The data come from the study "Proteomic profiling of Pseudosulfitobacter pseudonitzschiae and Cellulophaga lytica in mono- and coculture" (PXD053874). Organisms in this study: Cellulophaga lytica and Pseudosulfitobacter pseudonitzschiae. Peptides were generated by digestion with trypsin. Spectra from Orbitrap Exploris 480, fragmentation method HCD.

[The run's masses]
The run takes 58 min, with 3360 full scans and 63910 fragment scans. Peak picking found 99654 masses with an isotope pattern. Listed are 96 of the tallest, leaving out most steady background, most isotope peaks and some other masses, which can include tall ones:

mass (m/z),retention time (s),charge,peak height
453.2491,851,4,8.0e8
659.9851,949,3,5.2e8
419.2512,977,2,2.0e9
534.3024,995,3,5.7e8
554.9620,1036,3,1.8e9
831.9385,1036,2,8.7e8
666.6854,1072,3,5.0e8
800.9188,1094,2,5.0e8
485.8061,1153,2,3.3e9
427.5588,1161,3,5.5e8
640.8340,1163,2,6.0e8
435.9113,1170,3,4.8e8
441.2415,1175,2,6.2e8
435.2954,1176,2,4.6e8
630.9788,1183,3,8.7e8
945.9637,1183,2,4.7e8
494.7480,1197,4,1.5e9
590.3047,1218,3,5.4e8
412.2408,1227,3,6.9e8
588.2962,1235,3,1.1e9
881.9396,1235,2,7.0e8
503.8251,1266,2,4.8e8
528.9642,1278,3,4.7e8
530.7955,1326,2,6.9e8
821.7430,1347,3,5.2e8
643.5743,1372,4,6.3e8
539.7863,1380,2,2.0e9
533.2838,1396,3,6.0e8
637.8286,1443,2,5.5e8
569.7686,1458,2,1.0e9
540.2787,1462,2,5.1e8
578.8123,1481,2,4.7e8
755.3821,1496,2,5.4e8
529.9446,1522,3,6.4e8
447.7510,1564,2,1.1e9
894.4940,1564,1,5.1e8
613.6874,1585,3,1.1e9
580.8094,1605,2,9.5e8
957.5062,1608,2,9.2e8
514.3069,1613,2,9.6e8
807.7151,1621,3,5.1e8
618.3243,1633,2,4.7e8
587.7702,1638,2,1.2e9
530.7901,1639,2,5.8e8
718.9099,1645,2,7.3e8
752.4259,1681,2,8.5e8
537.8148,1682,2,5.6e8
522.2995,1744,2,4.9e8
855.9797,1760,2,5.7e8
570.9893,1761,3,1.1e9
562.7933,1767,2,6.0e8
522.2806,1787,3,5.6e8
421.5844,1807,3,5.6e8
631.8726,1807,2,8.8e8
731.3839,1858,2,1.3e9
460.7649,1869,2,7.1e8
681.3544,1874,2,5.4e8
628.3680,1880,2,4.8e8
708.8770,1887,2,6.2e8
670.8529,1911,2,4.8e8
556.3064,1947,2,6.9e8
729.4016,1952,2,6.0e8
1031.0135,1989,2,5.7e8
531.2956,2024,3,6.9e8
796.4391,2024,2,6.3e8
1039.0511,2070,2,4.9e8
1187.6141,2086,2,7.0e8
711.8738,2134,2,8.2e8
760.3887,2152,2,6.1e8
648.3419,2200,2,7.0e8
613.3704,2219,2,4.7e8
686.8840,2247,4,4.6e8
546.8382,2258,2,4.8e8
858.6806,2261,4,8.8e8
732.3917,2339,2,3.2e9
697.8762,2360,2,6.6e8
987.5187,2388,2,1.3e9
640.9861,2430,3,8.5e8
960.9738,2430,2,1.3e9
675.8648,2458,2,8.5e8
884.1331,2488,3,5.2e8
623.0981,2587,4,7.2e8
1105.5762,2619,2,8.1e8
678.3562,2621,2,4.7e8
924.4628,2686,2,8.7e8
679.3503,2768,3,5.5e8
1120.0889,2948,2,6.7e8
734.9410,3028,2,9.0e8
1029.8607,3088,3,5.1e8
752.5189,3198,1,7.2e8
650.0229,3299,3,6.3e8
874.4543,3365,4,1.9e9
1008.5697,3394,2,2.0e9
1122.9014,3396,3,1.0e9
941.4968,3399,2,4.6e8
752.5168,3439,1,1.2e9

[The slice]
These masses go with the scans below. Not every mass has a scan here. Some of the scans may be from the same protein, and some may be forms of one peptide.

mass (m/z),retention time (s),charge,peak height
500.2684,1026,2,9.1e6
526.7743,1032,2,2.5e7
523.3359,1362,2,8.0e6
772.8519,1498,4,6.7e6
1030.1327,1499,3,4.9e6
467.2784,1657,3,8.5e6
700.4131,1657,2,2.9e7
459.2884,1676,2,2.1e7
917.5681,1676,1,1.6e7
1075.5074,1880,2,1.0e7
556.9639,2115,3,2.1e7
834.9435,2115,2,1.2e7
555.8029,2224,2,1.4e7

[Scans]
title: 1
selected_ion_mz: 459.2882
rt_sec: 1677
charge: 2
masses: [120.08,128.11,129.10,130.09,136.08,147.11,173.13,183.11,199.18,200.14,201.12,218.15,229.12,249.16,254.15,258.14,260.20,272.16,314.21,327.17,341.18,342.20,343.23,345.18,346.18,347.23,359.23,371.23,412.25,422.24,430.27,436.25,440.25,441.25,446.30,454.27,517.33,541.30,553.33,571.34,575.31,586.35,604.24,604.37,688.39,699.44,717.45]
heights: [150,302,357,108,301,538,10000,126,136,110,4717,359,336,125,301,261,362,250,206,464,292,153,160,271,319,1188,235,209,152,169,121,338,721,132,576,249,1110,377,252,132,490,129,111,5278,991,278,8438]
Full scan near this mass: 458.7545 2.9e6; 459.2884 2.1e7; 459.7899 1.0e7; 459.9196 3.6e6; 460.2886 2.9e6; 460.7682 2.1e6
Peak assignments:
* 129.10 = y1-H2O
* 130.09 = y1-NH3
* 147.11 = y1
* 173.13 = a2
* 183.11 = b2-H2O
* 201.12 = b2
* 254.15 = ISA-H2O internal
* 258.14 = SAV internal
* 260.20 = y2
* 272.16 = ISA internal
* 314.21 = b3
* 345.18 = SAVS internal
* 347.23 = y3
* 359.23 = y7(2+)
* 371.23 = ISAV internal
* 446.30 = y4
* 454.27 = b5-H2O
* 517.33 = y5
* 553.33 = b6-H2O
* 571.34 = b6
* 586.35 = y6-H2O
* 604.37 = y6
* 699.44 = y7-H2O
* 717.45 = y7
Possible sequences:
  SIISAVSIK | very strong, 99%

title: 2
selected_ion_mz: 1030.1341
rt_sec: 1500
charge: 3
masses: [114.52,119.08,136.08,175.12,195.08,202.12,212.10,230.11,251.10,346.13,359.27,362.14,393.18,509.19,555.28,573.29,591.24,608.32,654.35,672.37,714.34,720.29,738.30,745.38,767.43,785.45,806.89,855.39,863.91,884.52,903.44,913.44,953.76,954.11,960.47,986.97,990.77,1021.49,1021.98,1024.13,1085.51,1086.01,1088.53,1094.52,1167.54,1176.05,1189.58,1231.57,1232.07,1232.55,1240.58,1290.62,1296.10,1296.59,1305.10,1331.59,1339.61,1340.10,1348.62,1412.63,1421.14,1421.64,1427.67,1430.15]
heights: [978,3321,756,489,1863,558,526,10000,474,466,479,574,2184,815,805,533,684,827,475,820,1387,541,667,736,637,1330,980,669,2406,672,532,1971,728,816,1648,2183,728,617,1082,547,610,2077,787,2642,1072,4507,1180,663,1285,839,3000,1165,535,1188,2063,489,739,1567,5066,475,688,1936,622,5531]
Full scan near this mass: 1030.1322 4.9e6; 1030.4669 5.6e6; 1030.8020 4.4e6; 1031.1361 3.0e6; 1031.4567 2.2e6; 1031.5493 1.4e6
Peak assignments:
* 136.08 = immonium Y
* 175.12 = y1
* 202.12 = a2
* 212.10 = b2-H2O
* 230.11 = b2
* 251.10 = YS internal
* 346.13 = SEE internal
* 393.18 = b3
* 509.19 = YSEE internal
* 591.24 = b5-H2O
* 608.32 = y5
* 714.34 = y13(2+)
* 720.29 = b6-H2O
* 738.30 = b6
* 745.38 = y6
* 806.89 = y15(2+)
* 855.39 = y16-NH3(2+)
* 863.91 = y16(2+)
* 903.44 = y8
* 913.44 = y17(2+)
* 960.47 = y9
* 986.97 = y18(2+)
* 1021.49 = y19-H2O(2+)
* 1021.98 = y19-NH3(2+)
* 1024.13 = precursor-H2O(3+)
* 1085.51 = y20-H2O(2+)
* 1086.01 = y20-NH3(2+)
* 1088.53 = y10
* 1094.52 = y20(2+)
* 1167.54 = y21-NH3(2+)
* 1176.05 = y21(2+)
* 1189.58 = y11
* 1231.57 = y22-H2O(2+)
* 1232.07 = y22-NH3(2+)
* 1240.58 = y22(2+)
* 1290.62 = y12
* 1296.10 = y23-H2O(2+)
* 1296.59 = y23-NH3(2+)
* 1305.10 = y23(2+)
* 1339.61 = y24-H2O(2+)
* 1340.10 = y24-NH3(2+)
* 1348.62 = y24(2+)
* 1421.14 = y25-H2O(2+)
* 1421.64 = y25-NH3(2+)
* 1427.67 = y13
* 1430.15 = y25(2+)
Possible sequences:
  TQYSEEYQSFVNGQHTTQGGTHQSAFR | very strong, 99%

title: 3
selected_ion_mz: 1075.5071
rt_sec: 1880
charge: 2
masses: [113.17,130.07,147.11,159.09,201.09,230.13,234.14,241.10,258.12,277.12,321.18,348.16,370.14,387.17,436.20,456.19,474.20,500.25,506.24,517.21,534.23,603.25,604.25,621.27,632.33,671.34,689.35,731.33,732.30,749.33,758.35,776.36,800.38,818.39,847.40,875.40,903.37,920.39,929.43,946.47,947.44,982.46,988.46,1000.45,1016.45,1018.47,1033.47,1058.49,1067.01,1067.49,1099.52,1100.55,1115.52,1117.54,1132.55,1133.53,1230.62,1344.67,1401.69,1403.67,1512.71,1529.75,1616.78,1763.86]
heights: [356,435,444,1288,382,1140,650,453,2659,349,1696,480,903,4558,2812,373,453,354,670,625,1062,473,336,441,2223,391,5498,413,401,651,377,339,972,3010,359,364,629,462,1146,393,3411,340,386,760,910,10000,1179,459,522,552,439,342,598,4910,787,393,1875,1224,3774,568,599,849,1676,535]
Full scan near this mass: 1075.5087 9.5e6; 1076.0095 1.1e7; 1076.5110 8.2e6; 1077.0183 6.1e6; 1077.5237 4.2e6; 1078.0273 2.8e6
Peak assignments:
* 147.11 = y1
* 159.09 = immonium W
* 201.09 = AE internal
* 230.13 = a2
* 234.14 = y2
* 258.12 = b2
* 277.12 = EF internal
* 321.18 = y3
* 348.16 = AEF internal
* 387.17 = b3
* 436.20 = y4
* 506.24 = a4
* 534.23 = b4
* 603.25 = b5-H2O
* 621.27 = b5
* 632.33 = y6
* 671.34 = y7-H2O
* 689.35 = y7
* 732.30 = b6-NH3
* 749.33 = b6
* 800.38 = y8-H2O
* 818.39 = y8
* 903.37 = b8-NH3
* 920.39 = b8
* 929.43 = y9-H2O
* 947.44 = y9
* 982.46 = y19(2+)
* 1000.45 = y10-H2O
* 1016.45 = b9-NH3
* 1018.47 = y10
* 1033.47 = b9
* 1099.52 = y11-H2O
* 1115.52 = b10-NH3
* 1117.54 = y11
* 1132.55 = b10
* 1230.62 = y12
* 1344.67 = y13
* 1401.69 = y14
* 1512.71 = y15-NH3
* 1529.75 = y15
* 1616.78 = y16
* 1763.86 = y17
Possible sequences:
  WAEFSQGNLVAEEGPVDSSK | very strong, 99%

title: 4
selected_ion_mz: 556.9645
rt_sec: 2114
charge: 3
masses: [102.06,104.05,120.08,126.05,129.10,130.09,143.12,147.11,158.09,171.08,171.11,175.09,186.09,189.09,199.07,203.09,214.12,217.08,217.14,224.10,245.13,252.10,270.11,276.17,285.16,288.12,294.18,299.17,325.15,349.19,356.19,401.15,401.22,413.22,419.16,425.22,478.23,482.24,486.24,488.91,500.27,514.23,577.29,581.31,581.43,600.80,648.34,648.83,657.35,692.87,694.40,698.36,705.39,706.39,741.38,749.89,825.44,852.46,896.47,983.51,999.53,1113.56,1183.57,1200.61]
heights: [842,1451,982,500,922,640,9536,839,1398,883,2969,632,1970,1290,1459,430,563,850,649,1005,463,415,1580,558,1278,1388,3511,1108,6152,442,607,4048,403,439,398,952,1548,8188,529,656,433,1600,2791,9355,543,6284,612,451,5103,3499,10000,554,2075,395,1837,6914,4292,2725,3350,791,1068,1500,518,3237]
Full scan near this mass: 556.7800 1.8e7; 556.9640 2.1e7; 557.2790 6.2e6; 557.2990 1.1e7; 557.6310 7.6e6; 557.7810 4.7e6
Peak assignments:
* 102.06 = immonium E
* 120.08 = immonium F
* 143.12 = a2
* 158.09 = y1-NH3
* 171.11 = b2
* 186.09 = NA internal
* 214.12 = VN internal
* 276.17 = FK internal
* 285.16 = b3
* 299.17 = NAL internal
* 349.19 = y3
* 356.19 = b4
* 478.23 = y4
* 500.27 = y8(2+)
* 577.29 = y5
* 600.80 = y10(2+)
* 648.34 = y11-H2O(2+)
* 648.83 = y11-NH3(2+)
* 657.35 = y11(2+)
* 692.87 = y12(2+)
* 705.39 = y6
* 741.38 = y13-NH3(2+)
* 749.89 = y13(2+)
* 852.46 = y7
* 999.53 = y8
* 1113.56 = y9
* 1183.57 = y10-NH3
* 1200.61 = y10
Possible sequences:
  AVNALSNFFKVESSR | very strong, 99%
Apparently also in the isolation window: ESAMLVGMFK, 2+, precursor 556.78. Ions: y1 147.11, b2 217.08, b3 288.12, y2 294.18, b4 419.16, y3 425.22, y4 482.24, y5 581.31, y6 694.40, y7 825.44, y8 896.47, y9 983.51

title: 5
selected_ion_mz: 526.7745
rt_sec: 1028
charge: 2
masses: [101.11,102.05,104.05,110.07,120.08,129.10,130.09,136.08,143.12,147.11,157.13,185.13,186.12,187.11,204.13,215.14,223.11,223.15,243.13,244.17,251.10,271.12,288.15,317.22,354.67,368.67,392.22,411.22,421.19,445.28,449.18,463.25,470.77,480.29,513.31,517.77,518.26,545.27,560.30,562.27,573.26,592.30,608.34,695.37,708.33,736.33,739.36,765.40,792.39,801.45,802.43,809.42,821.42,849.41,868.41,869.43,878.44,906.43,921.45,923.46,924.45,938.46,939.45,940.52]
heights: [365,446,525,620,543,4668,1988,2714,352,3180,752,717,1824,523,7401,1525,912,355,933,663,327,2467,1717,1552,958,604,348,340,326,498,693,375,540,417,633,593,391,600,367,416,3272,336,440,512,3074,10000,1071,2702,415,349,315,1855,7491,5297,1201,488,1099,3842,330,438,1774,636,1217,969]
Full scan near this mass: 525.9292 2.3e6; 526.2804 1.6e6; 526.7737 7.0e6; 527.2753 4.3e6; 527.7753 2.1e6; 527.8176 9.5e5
Peak assignments:
* 101.11 = immonium K
* 104.05 = immonium M
* 129.10 = y1-H2O
* 130.09 = y1-NH3
* 136.08 = immonium Y
* 147.11 = y1
* 186.12 = y2-H2O
* 187.11 = y2-NH3
* 204.13 = y2
* 271.12 = b2-NH3
* 288.15 = b2
* 317.22 = y3
* 368.67 = b6(2+)
* 449.18 = PGMY internal
* 463.25 = y4-NH3
* 480.29 = y4
* 517.77 = precursor-H2O(2+)
* 518.26 = precursor-NH3(2+)
* 545.27 = a5
* 562.27 = PGMYI internal
* 573.26 = b5
* 708.33 = a6
* 736.33 = b6
* 765.40 = y7
* 821.42 = a7
* 849.41 = b7
* 878.44 = a8
* 906.43 = b8
Possible sequences:
  MRPGMYIGK | very strong, 99%

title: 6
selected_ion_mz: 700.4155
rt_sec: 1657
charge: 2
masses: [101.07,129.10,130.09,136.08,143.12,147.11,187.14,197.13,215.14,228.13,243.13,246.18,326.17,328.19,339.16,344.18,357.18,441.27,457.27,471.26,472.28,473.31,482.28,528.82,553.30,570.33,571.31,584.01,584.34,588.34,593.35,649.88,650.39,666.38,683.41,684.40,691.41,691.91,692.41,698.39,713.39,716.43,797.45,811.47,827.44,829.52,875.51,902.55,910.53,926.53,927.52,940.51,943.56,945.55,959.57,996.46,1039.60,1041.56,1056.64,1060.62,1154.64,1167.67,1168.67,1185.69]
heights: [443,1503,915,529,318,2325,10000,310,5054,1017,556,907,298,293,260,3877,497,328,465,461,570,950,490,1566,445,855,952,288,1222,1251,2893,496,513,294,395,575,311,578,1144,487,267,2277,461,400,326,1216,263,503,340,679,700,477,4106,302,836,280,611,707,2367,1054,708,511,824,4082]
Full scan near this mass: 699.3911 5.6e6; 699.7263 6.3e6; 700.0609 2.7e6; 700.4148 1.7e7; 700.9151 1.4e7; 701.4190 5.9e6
Peak assignments:
* 129.10 = y1-H2O
* 130.09 = y1-NH3
* 147.11 = y1
* 187.14 = a2
* 197.13 = b2-H2O
* 215.14 = b2
* 228.13 = IN internal
* 243.13 = IE internal
* 246.18 = y2
* 326.17 = b3-H2O
* 344.18 = b3
* 357.18 = EIN internal
* 457.27 = b4
* 471.26 = NIKD internal
* 472.28 = y8(2+)
* 473.31 = y4
* 528.82 = y9(2+)
* 553.30 = b5-H2O
* 570.33 = y5-H2O
* 571.31 = b5
* 584.34 = y10-H2O(2+)
* 588.34 = y5
* 593.35 = y10(2+)
* 649.88 = y11(2+)
* 650.39 = y11(2+) isotope
* 666.38 = b6-H2O
* 684.40 = b6
* 716.43 = y6
* 829.52 = y7
* 926.53 = y8-NH3
* 927.52 = b8
* 943.56 = y8
* 1041.56 = b9
* 1056.64 = y9
* 1154.64 = b10
* 1167.67 = y10-H2O
* 1168.67 = y10-NH3
* 1185.69 = y10
Possible sequences:
  TIEINIKDNLVK | very strong, 99%

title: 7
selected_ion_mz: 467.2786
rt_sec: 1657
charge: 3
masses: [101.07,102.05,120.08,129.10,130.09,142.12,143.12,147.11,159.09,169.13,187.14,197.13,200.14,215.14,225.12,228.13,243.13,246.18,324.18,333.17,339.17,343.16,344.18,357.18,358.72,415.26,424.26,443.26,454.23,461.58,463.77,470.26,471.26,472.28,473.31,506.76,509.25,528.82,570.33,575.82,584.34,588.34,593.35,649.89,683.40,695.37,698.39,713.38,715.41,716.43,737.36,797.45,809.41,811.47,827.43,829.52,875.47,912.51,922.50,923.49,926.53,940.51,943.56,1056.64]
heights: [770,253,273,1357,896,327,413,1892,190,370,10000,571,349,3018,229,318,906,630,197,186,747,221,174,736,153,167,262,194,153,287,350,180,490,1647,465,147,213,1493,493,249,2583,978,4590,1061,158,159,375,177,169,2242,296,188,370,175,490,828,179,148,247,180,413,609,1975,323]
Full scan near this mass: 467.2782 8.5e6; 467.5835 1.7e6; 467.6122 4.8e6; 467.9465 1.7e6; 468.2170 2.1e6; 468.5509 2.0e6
Same neutral mass as scan 6, at another charge and at about the same time. Shared peaks include that scan's y6, y7, y8, y8(2+), y9, y9(2+), y10(2+) and y11(2+).
Peak assignments:
* 102.05 = immonium E
* 129.10 = y1-H2O
* 130.09 = y1-NH3
* 147.11 = y1
* 187.14 = a2
* 197.13 = b2-H2O
* 200.14 = IN-CO internal
* 215.14 = b2
* 225.12 = IE-H2O internal
* 228.13 = IN internal
* 243.13 = IE internal
* 246.18 = y2
* 339.17 = EIN-H2O internal
* 343.16 = DNL internal
* 344.18 = b3
* 357.18 = EIN internal
* 358.72 = y6(2+)
* 415.26 = y7(2+)
* 463.77 = y8-NH3(2+)
* 470.26 = IEIN internal
* 471.26 = NIKD internal
* 472.28 = y8(2+)
* 473.31 = y4
* 528.82 = y9(2+)
* 570.33 = y5-H2O
* 584.34 = y10-H2O(2+)
* 588.34 = y5
* 593.35 = y10(2+)
* 649.89 = y11(2+)
* 716.43 = y6
* 829.52 = y7
* 926.53 = y8-NH3
* 943.56 = y8
* 1056.64 = y9
Possible sequences:
  TIEINIKDNLVK | very strong, 99%

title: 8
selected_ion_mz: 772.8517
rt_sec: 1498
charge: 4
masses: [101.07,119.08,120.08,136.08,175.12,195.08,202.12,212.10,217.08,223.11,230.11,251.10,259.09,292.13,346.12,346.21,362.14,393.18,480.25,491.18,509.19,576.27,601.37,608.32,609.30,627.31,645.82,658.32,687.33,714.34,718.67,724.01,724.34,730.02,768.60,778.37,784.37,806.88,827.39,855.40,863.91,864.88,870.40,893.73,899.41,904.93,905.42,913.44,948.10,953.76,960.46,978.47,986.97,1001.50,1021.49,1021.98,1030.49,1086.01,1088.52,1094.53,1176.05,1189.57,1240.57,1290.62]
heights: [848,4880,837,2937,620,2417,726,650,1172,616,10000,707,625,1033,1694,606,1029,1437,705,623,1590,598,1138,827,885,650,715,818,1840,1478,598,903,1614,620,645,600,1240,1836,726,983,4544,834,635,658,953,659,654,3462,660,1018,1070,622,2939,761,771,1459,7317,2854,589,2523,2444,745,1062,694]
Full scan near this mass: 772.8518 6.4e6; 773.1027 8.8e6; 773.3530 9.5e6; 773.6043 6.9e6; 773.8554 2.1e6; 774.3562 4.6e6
The same neutral mass as scan 2, in a different charge state and at about the same time. The peaks in common include scan 2's y13(2+), y15(2+), y16(2+), y17(2+), y18(2+), y20(2+), y21(2+) and y22(2+).
Peak assignments:
* 101.07 = immonium Q
* 120.08 = immonium F
* 136.08 = immonium Y
* 175.12 = y1
* 202.12 = a2
* 212.10 = b2-H2O
* 217.08 = SE internal
* 223.11 = YS-CO internal
* 230.11 = b2
* 251.10 = YS internal
* 259.09 = EE internal
* 292.13 = QY internal
* 346.12 = SEE internal
* 393.18 = b3
* 480.25 = y4
* 509.19 = YSEE internal
* 576.27 = y16(3+)
* 608.32 = y5
* 609.30 = y17(3+)
* 645.82 = y12(2+)
* 658.32 = y18(3+)
* 687.33 = y19(3+)
* 714.34 = y13(2+)
* 730.02 = y20(3+)
* 768.60 = precursor-NH3(4+)
* 778.37 = y14(2+)
* 784.37 = y21(3+)
* 806.88 = y15(2+)
* 827.39 = y22(3+)
* 855.40 = y16-NH3(2+)
* 863.91 = y16(2+)
* 870.40 = y23(3+)
* 899.41 = y24(3+)
* 904.93 = y17-NH3(2+)
* 913.44 = y17(2+)
* 953.76 = y25(3+)
* 960.46 = y9
* 978.47 = y18-NH3(2+)
* 986.97 = y18(2+)
* 1021.49 = y19-H2O(2+)
* 1021.98 = y19-NH3(2+)
* 1030.49 = y19(2+)
* 1086.01 = y20-NH3(2+)
* 1088.52 = y10
* 1094.53 = y20(2+)
* 1176.05 = y21(2+)
* 1189.57 = y11
* 1240.57 = y22(2+)
* 1290.62 = y12
Possible sequences:
  TQYSEEYQSFVNGQHTTQGGTHQSAFR | very strong, 99%

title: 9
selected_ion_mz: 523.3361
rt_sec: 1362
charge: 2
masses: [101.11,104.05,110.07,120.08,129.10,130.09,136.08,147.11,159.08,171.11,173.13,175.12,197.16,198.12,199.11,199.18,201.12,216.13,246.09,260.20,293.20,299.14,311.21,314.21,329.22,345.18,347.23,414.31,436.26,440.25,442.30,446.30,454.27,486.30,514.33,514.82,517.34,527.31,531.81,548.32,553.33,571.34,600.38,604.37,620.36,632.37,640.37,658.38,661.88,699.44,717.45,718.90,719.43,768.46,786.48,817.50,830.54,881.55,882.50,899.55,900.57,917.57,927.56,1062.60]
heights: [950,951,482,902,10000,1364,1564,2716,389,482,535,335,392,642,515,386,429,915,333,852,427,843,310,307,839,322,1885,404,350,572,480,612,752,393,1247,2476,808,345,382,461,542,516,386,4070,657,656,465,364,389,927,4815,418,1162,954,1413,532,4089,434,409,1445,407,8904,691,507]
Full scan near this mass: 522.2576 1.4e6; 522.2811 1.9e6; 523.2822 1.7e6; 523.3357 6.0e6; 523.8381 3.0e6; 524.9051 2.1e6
Compared with scan 1, this peptide measures about 128.10 Da heavier. The peaks in common include scan 1's y1, y2, y3, y4, y5, y6 and y7. Shifted by that mass: scan 1's b2 to 329.22 (b3 here), b3 to 442.30 (b4 here), b6 to 699.44 (b7 here).
Peak assignments:
* 101.11 = a1
* 129.10 = y1-H2O
* 130.09 = y1-NH3
* 147.11 = y1
* 159.08 = SA internal
* 171.11 = AV internal
* 173.13 = SI-CO internal
* 198.12 = b2-H2O
* 199.11 = b2-NH3
* 201.12 = SI internal
* 216.13 = b2
* 260.20 = y2
* 311.21 = b3-H2O
* 314.21 = SII internal
* 329.22 = b3
* 345.18 = SAVS internal
* 347.23 = y3
* 414.31 = a4
* 442.30 = b4
* 446.30 = y4
* 514.33 = precursor-H2O(2+)
* 514.82 = precursor-NH3(2+)
* 517.34 = y5
* 600.38 = b6
* 604.37 = y6
* 699.44 = b7
* 717.45 = y7
* 768.46 = b8-H2O
* 786.48 = b8
* 830.54 = y8
* 881.55 = b9-H2O
* 899.55 = b9
* 917.57 = y9
Possible sequences:
  KSIISAVSIK | very strong, 99%

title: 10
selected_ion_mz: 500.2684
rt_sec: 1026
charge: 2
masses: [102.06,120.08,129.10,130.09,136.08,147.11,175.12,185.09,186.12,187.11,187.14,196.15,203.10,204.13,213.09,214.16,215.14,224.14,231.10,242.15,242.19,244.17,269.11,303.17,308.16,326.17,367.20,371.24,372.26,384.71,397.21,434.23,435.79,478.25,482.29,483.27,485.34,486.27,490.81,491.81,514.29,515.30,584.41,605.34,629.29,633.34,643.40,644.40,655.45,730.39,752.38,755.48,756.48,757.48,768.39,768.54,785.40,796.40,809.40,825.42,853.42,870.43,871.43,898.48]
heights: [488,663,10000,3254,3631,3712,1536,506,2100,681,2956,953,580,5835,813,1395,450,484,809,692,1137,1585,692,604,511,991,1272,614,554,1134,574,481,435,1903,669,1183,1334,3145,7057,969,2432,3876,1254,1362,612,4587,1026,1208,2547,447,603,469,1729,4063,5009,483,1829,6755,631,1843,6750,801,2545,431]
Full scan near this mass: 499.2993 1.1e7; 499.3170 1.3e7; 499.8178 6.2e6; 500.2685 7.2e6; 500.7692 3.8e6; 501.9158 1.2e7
Peak assignments:
* 120.08 = immonium F
* 129.10 = y1-H2O
* 130.09 = y1-NH3
* 136.08 = immonium Y
* 147.11 = y1
* 186.12 = y2-H2O
* 187.11 = y2-NH3
* 187.14 = a2
* 204.13 = y2
* 215.14 = b2
* 367.20 = y3
* 371.24 = b3
* 486.27 = b4
* 605.34 = a5
* 629.29 = y5
* 633.34 = b5
* 785.40 = y6
* 796.40 = b6
* 825.42 = a7
* 853.42 = b7
* 898.48 = y7
Possible sequences:
  TIRDFYGK | very strong, 99%

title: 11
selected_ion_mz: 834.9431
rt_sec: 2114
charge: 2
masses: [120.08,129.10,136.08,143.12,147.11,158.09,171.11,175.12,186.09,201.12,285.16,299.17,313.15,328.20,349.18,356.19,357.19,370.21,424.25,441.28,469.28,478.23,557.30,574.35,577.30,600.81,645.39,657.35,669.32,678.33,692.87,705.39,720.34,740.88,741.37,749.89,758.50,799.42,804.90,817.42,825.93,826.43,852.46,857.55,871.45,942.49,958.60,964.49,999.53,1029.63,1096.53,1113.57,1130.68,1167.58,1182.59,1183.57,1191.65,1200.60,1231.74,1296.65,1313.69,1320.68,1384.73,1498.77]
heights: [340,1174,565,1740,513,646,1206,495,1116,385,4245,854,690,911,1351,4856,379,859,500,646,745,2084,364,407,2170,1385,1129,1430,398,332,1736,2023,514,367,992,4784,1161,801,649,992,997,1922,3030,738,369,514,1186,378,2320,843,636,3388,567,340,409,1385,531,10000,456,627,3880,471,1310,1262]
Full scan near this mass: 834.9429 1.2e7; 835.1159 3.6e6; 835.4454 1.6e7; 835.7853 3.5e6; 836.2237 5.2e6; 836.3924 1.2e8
The same neutral mass as scan 4, in a different charge state and at about the same time. Recurring here: that scan's y7, y8, y9, y10, y10(2+), y11(2+), y12(2+) and y13(2+).
Peak assignments:
* 120.08 = immonium F
* 143.12 = a2
* 158.09 = y1-NH3
* 171.11 = b2
* 175.12 = y1
* 186.09 = NA internal
* 201.12 = LS internal
* 285.16 = b3
* 299.17 = NAL internal
* 328.20 = a4
* 349.18 = y3
* 356.19 = b4
* 441.28 = a5
* 469.28 = b5
* 478.23 = y4
* 577.30 = y5
* 600.81 = y10(2+)
* 657.35 = y11(2+)
* 692.87 = y12(2+)
* 705.39 = y6
* 740.88 = y13-H2O(2+)
* 741.37 = y13-NH3(2+)
* 749.89 = y13(2+)
* 799.42 = y14(2+)
* 817.42 = b8
* 825.93 = precursor-H2O(2+)
* 826.43 = precursor-NH3(2+)
* 852.46 = y7
* 964.49 = b9
* 999.53 = y8
* 1113.57 = y9
* 1182.59 = y10-H2O
* 1183.57 = y10-NH3
* 1191.65 = b11
* 1200.60 = y10
* 1296.65 = y11-NH3
* 1313.69 = y11
* 1384.73 = y12
* 1498.77 = y13
Possible sequences:
  AVNALSNFFKVESSR | very strong, 99%

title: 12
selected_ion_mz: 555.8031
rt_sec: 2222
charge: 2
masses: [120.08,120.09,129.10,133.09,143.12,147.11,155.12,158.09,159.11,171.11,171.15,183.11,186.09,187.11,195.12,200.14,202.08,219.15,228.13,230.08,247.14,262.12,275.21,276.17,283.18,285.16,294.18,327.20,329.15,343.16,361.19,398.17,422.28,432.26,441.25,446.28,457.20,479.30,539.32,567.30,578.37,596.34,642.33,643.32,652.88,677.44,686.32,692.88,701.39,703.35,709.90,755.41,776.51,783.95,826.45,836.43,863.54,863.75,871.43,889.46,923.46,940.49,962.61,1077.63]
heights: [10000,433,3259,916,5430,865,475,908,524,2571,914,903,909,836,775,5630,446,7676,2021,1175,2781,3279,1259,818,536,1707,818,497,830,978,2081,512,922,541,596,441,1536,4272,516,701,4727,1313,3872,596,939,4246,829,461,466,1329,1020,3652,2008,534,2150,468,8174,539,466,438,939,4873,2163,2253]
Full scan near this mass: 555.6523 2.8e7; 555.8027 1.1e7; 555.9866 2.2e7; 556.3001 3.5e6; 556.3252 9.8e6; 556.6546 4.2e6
Against scan 11, the neutral mass is about 558.28 Da lighter. Recurring here: that scan's b2 and b3. Shifted by that mass: scan 11's y6 to 147.11 (y1 here), y7 to 294.18 (y2 here), y8 to 441.25 (y3 here), y10 to 642.33 (y5 here), y11 to 755.41 (y6 here).
Peak assignments:
* 120.08 = immonium F
* 129.10 = y1-H2O
* 143.12 = a2
* 147.11 = y1
* 171.11 = b2
* 276.17 = y2-H2O
* 285.16 = b3
* 294.18 = y2
* 441.25 = y3
* 642.33 = y5
* 755.41 = y6
* 826.45 = y7
* 923.46 = y8-NH3
* 940.49 = y8
Possible sequences:
  AVNALSNFFK | very strong, 99%
Apparently also in the isolation window: VFNINDVSVVVGFKK, 3+, precursor 555.65. Ions: b2 247.14, y2 275.21, b3 361.19, y3 422.28, y4 479.30, y5 578.37, y6 677.44, y7 776.51, y8 863.54, y9 962.61, y10 1077.63

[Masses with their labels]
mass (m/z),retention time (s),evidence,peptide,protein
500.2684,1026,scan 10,TIRDFYGK,DNA topoisomerase (ATP-hydrolyzing) (F0RCS0)
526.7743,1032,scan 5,MRPGMYIGK,DNA topoisomerase (ATP-hydrolyzing) (F0RCS0)
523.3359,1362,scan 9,KSIISAVSIK,DNA topoisomerase (ATP-hydrolyzing) (F0RCS0)
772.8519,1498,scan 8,TQYSEEYQSFVNGQHTTQGGTHQSAFR,DNA topoisomerase (ATP-hydrolyzing) (F0RCS0)
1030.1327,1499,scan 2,TQYSEEYQSFVNGQHTTQGGTHQSAFR,DNA topoisomerase (ATP-hydrolyzing) (F0RCS0)
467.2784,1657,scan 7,TIEINIKDNLVK,DNA topoisomerase (ATP-hydrolyzing) (F0RCS0)
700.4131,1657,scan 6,TIEINIKDNLVK,DNA topoisomerase (ATP-hydrolyzing) (F0RCS0)
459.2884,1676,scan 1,SIISAVSIK,DNA topoisomerase (ATP-hydrolyzing) (F0RCS0)
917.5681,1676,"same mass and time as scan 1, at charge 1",SIISAVSIK,DNA topoisomerase (ATP-hydrolyzing) (F0RCS0)
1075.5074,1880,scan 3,WAEFSQGNLVAEEGPVDSSK,DNA topoisomerase (ATP-hydrolyzing) (F0RCS0)
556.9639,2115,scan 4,AVNALSNFFKVESSR,DNA topoisomerase (ATP-hydrolyzing) (F0RCS0)
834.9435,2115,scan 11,AVNALSNFFKVESSR,DNA topoisomerase (ATP-hydrolyzing) (F0RCS0)
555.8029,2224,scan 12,AVNALSNFFK,DNA topoisomerase (ATP-hydrolyzing) (F0RCS0)

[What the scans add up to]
- Scans 1, 2, 3, 4, 5, 6, 7, 8, 9, 10, 11 and 12: 9 peptides of DNA topoisomerase (ATP-hydrolyzing) (Celly_2985, F0RCS0). These scans cover residues 23-31, 64-75, 119-133, 139-158, 246-272, 278-285 and 294-303 of its 618 residues.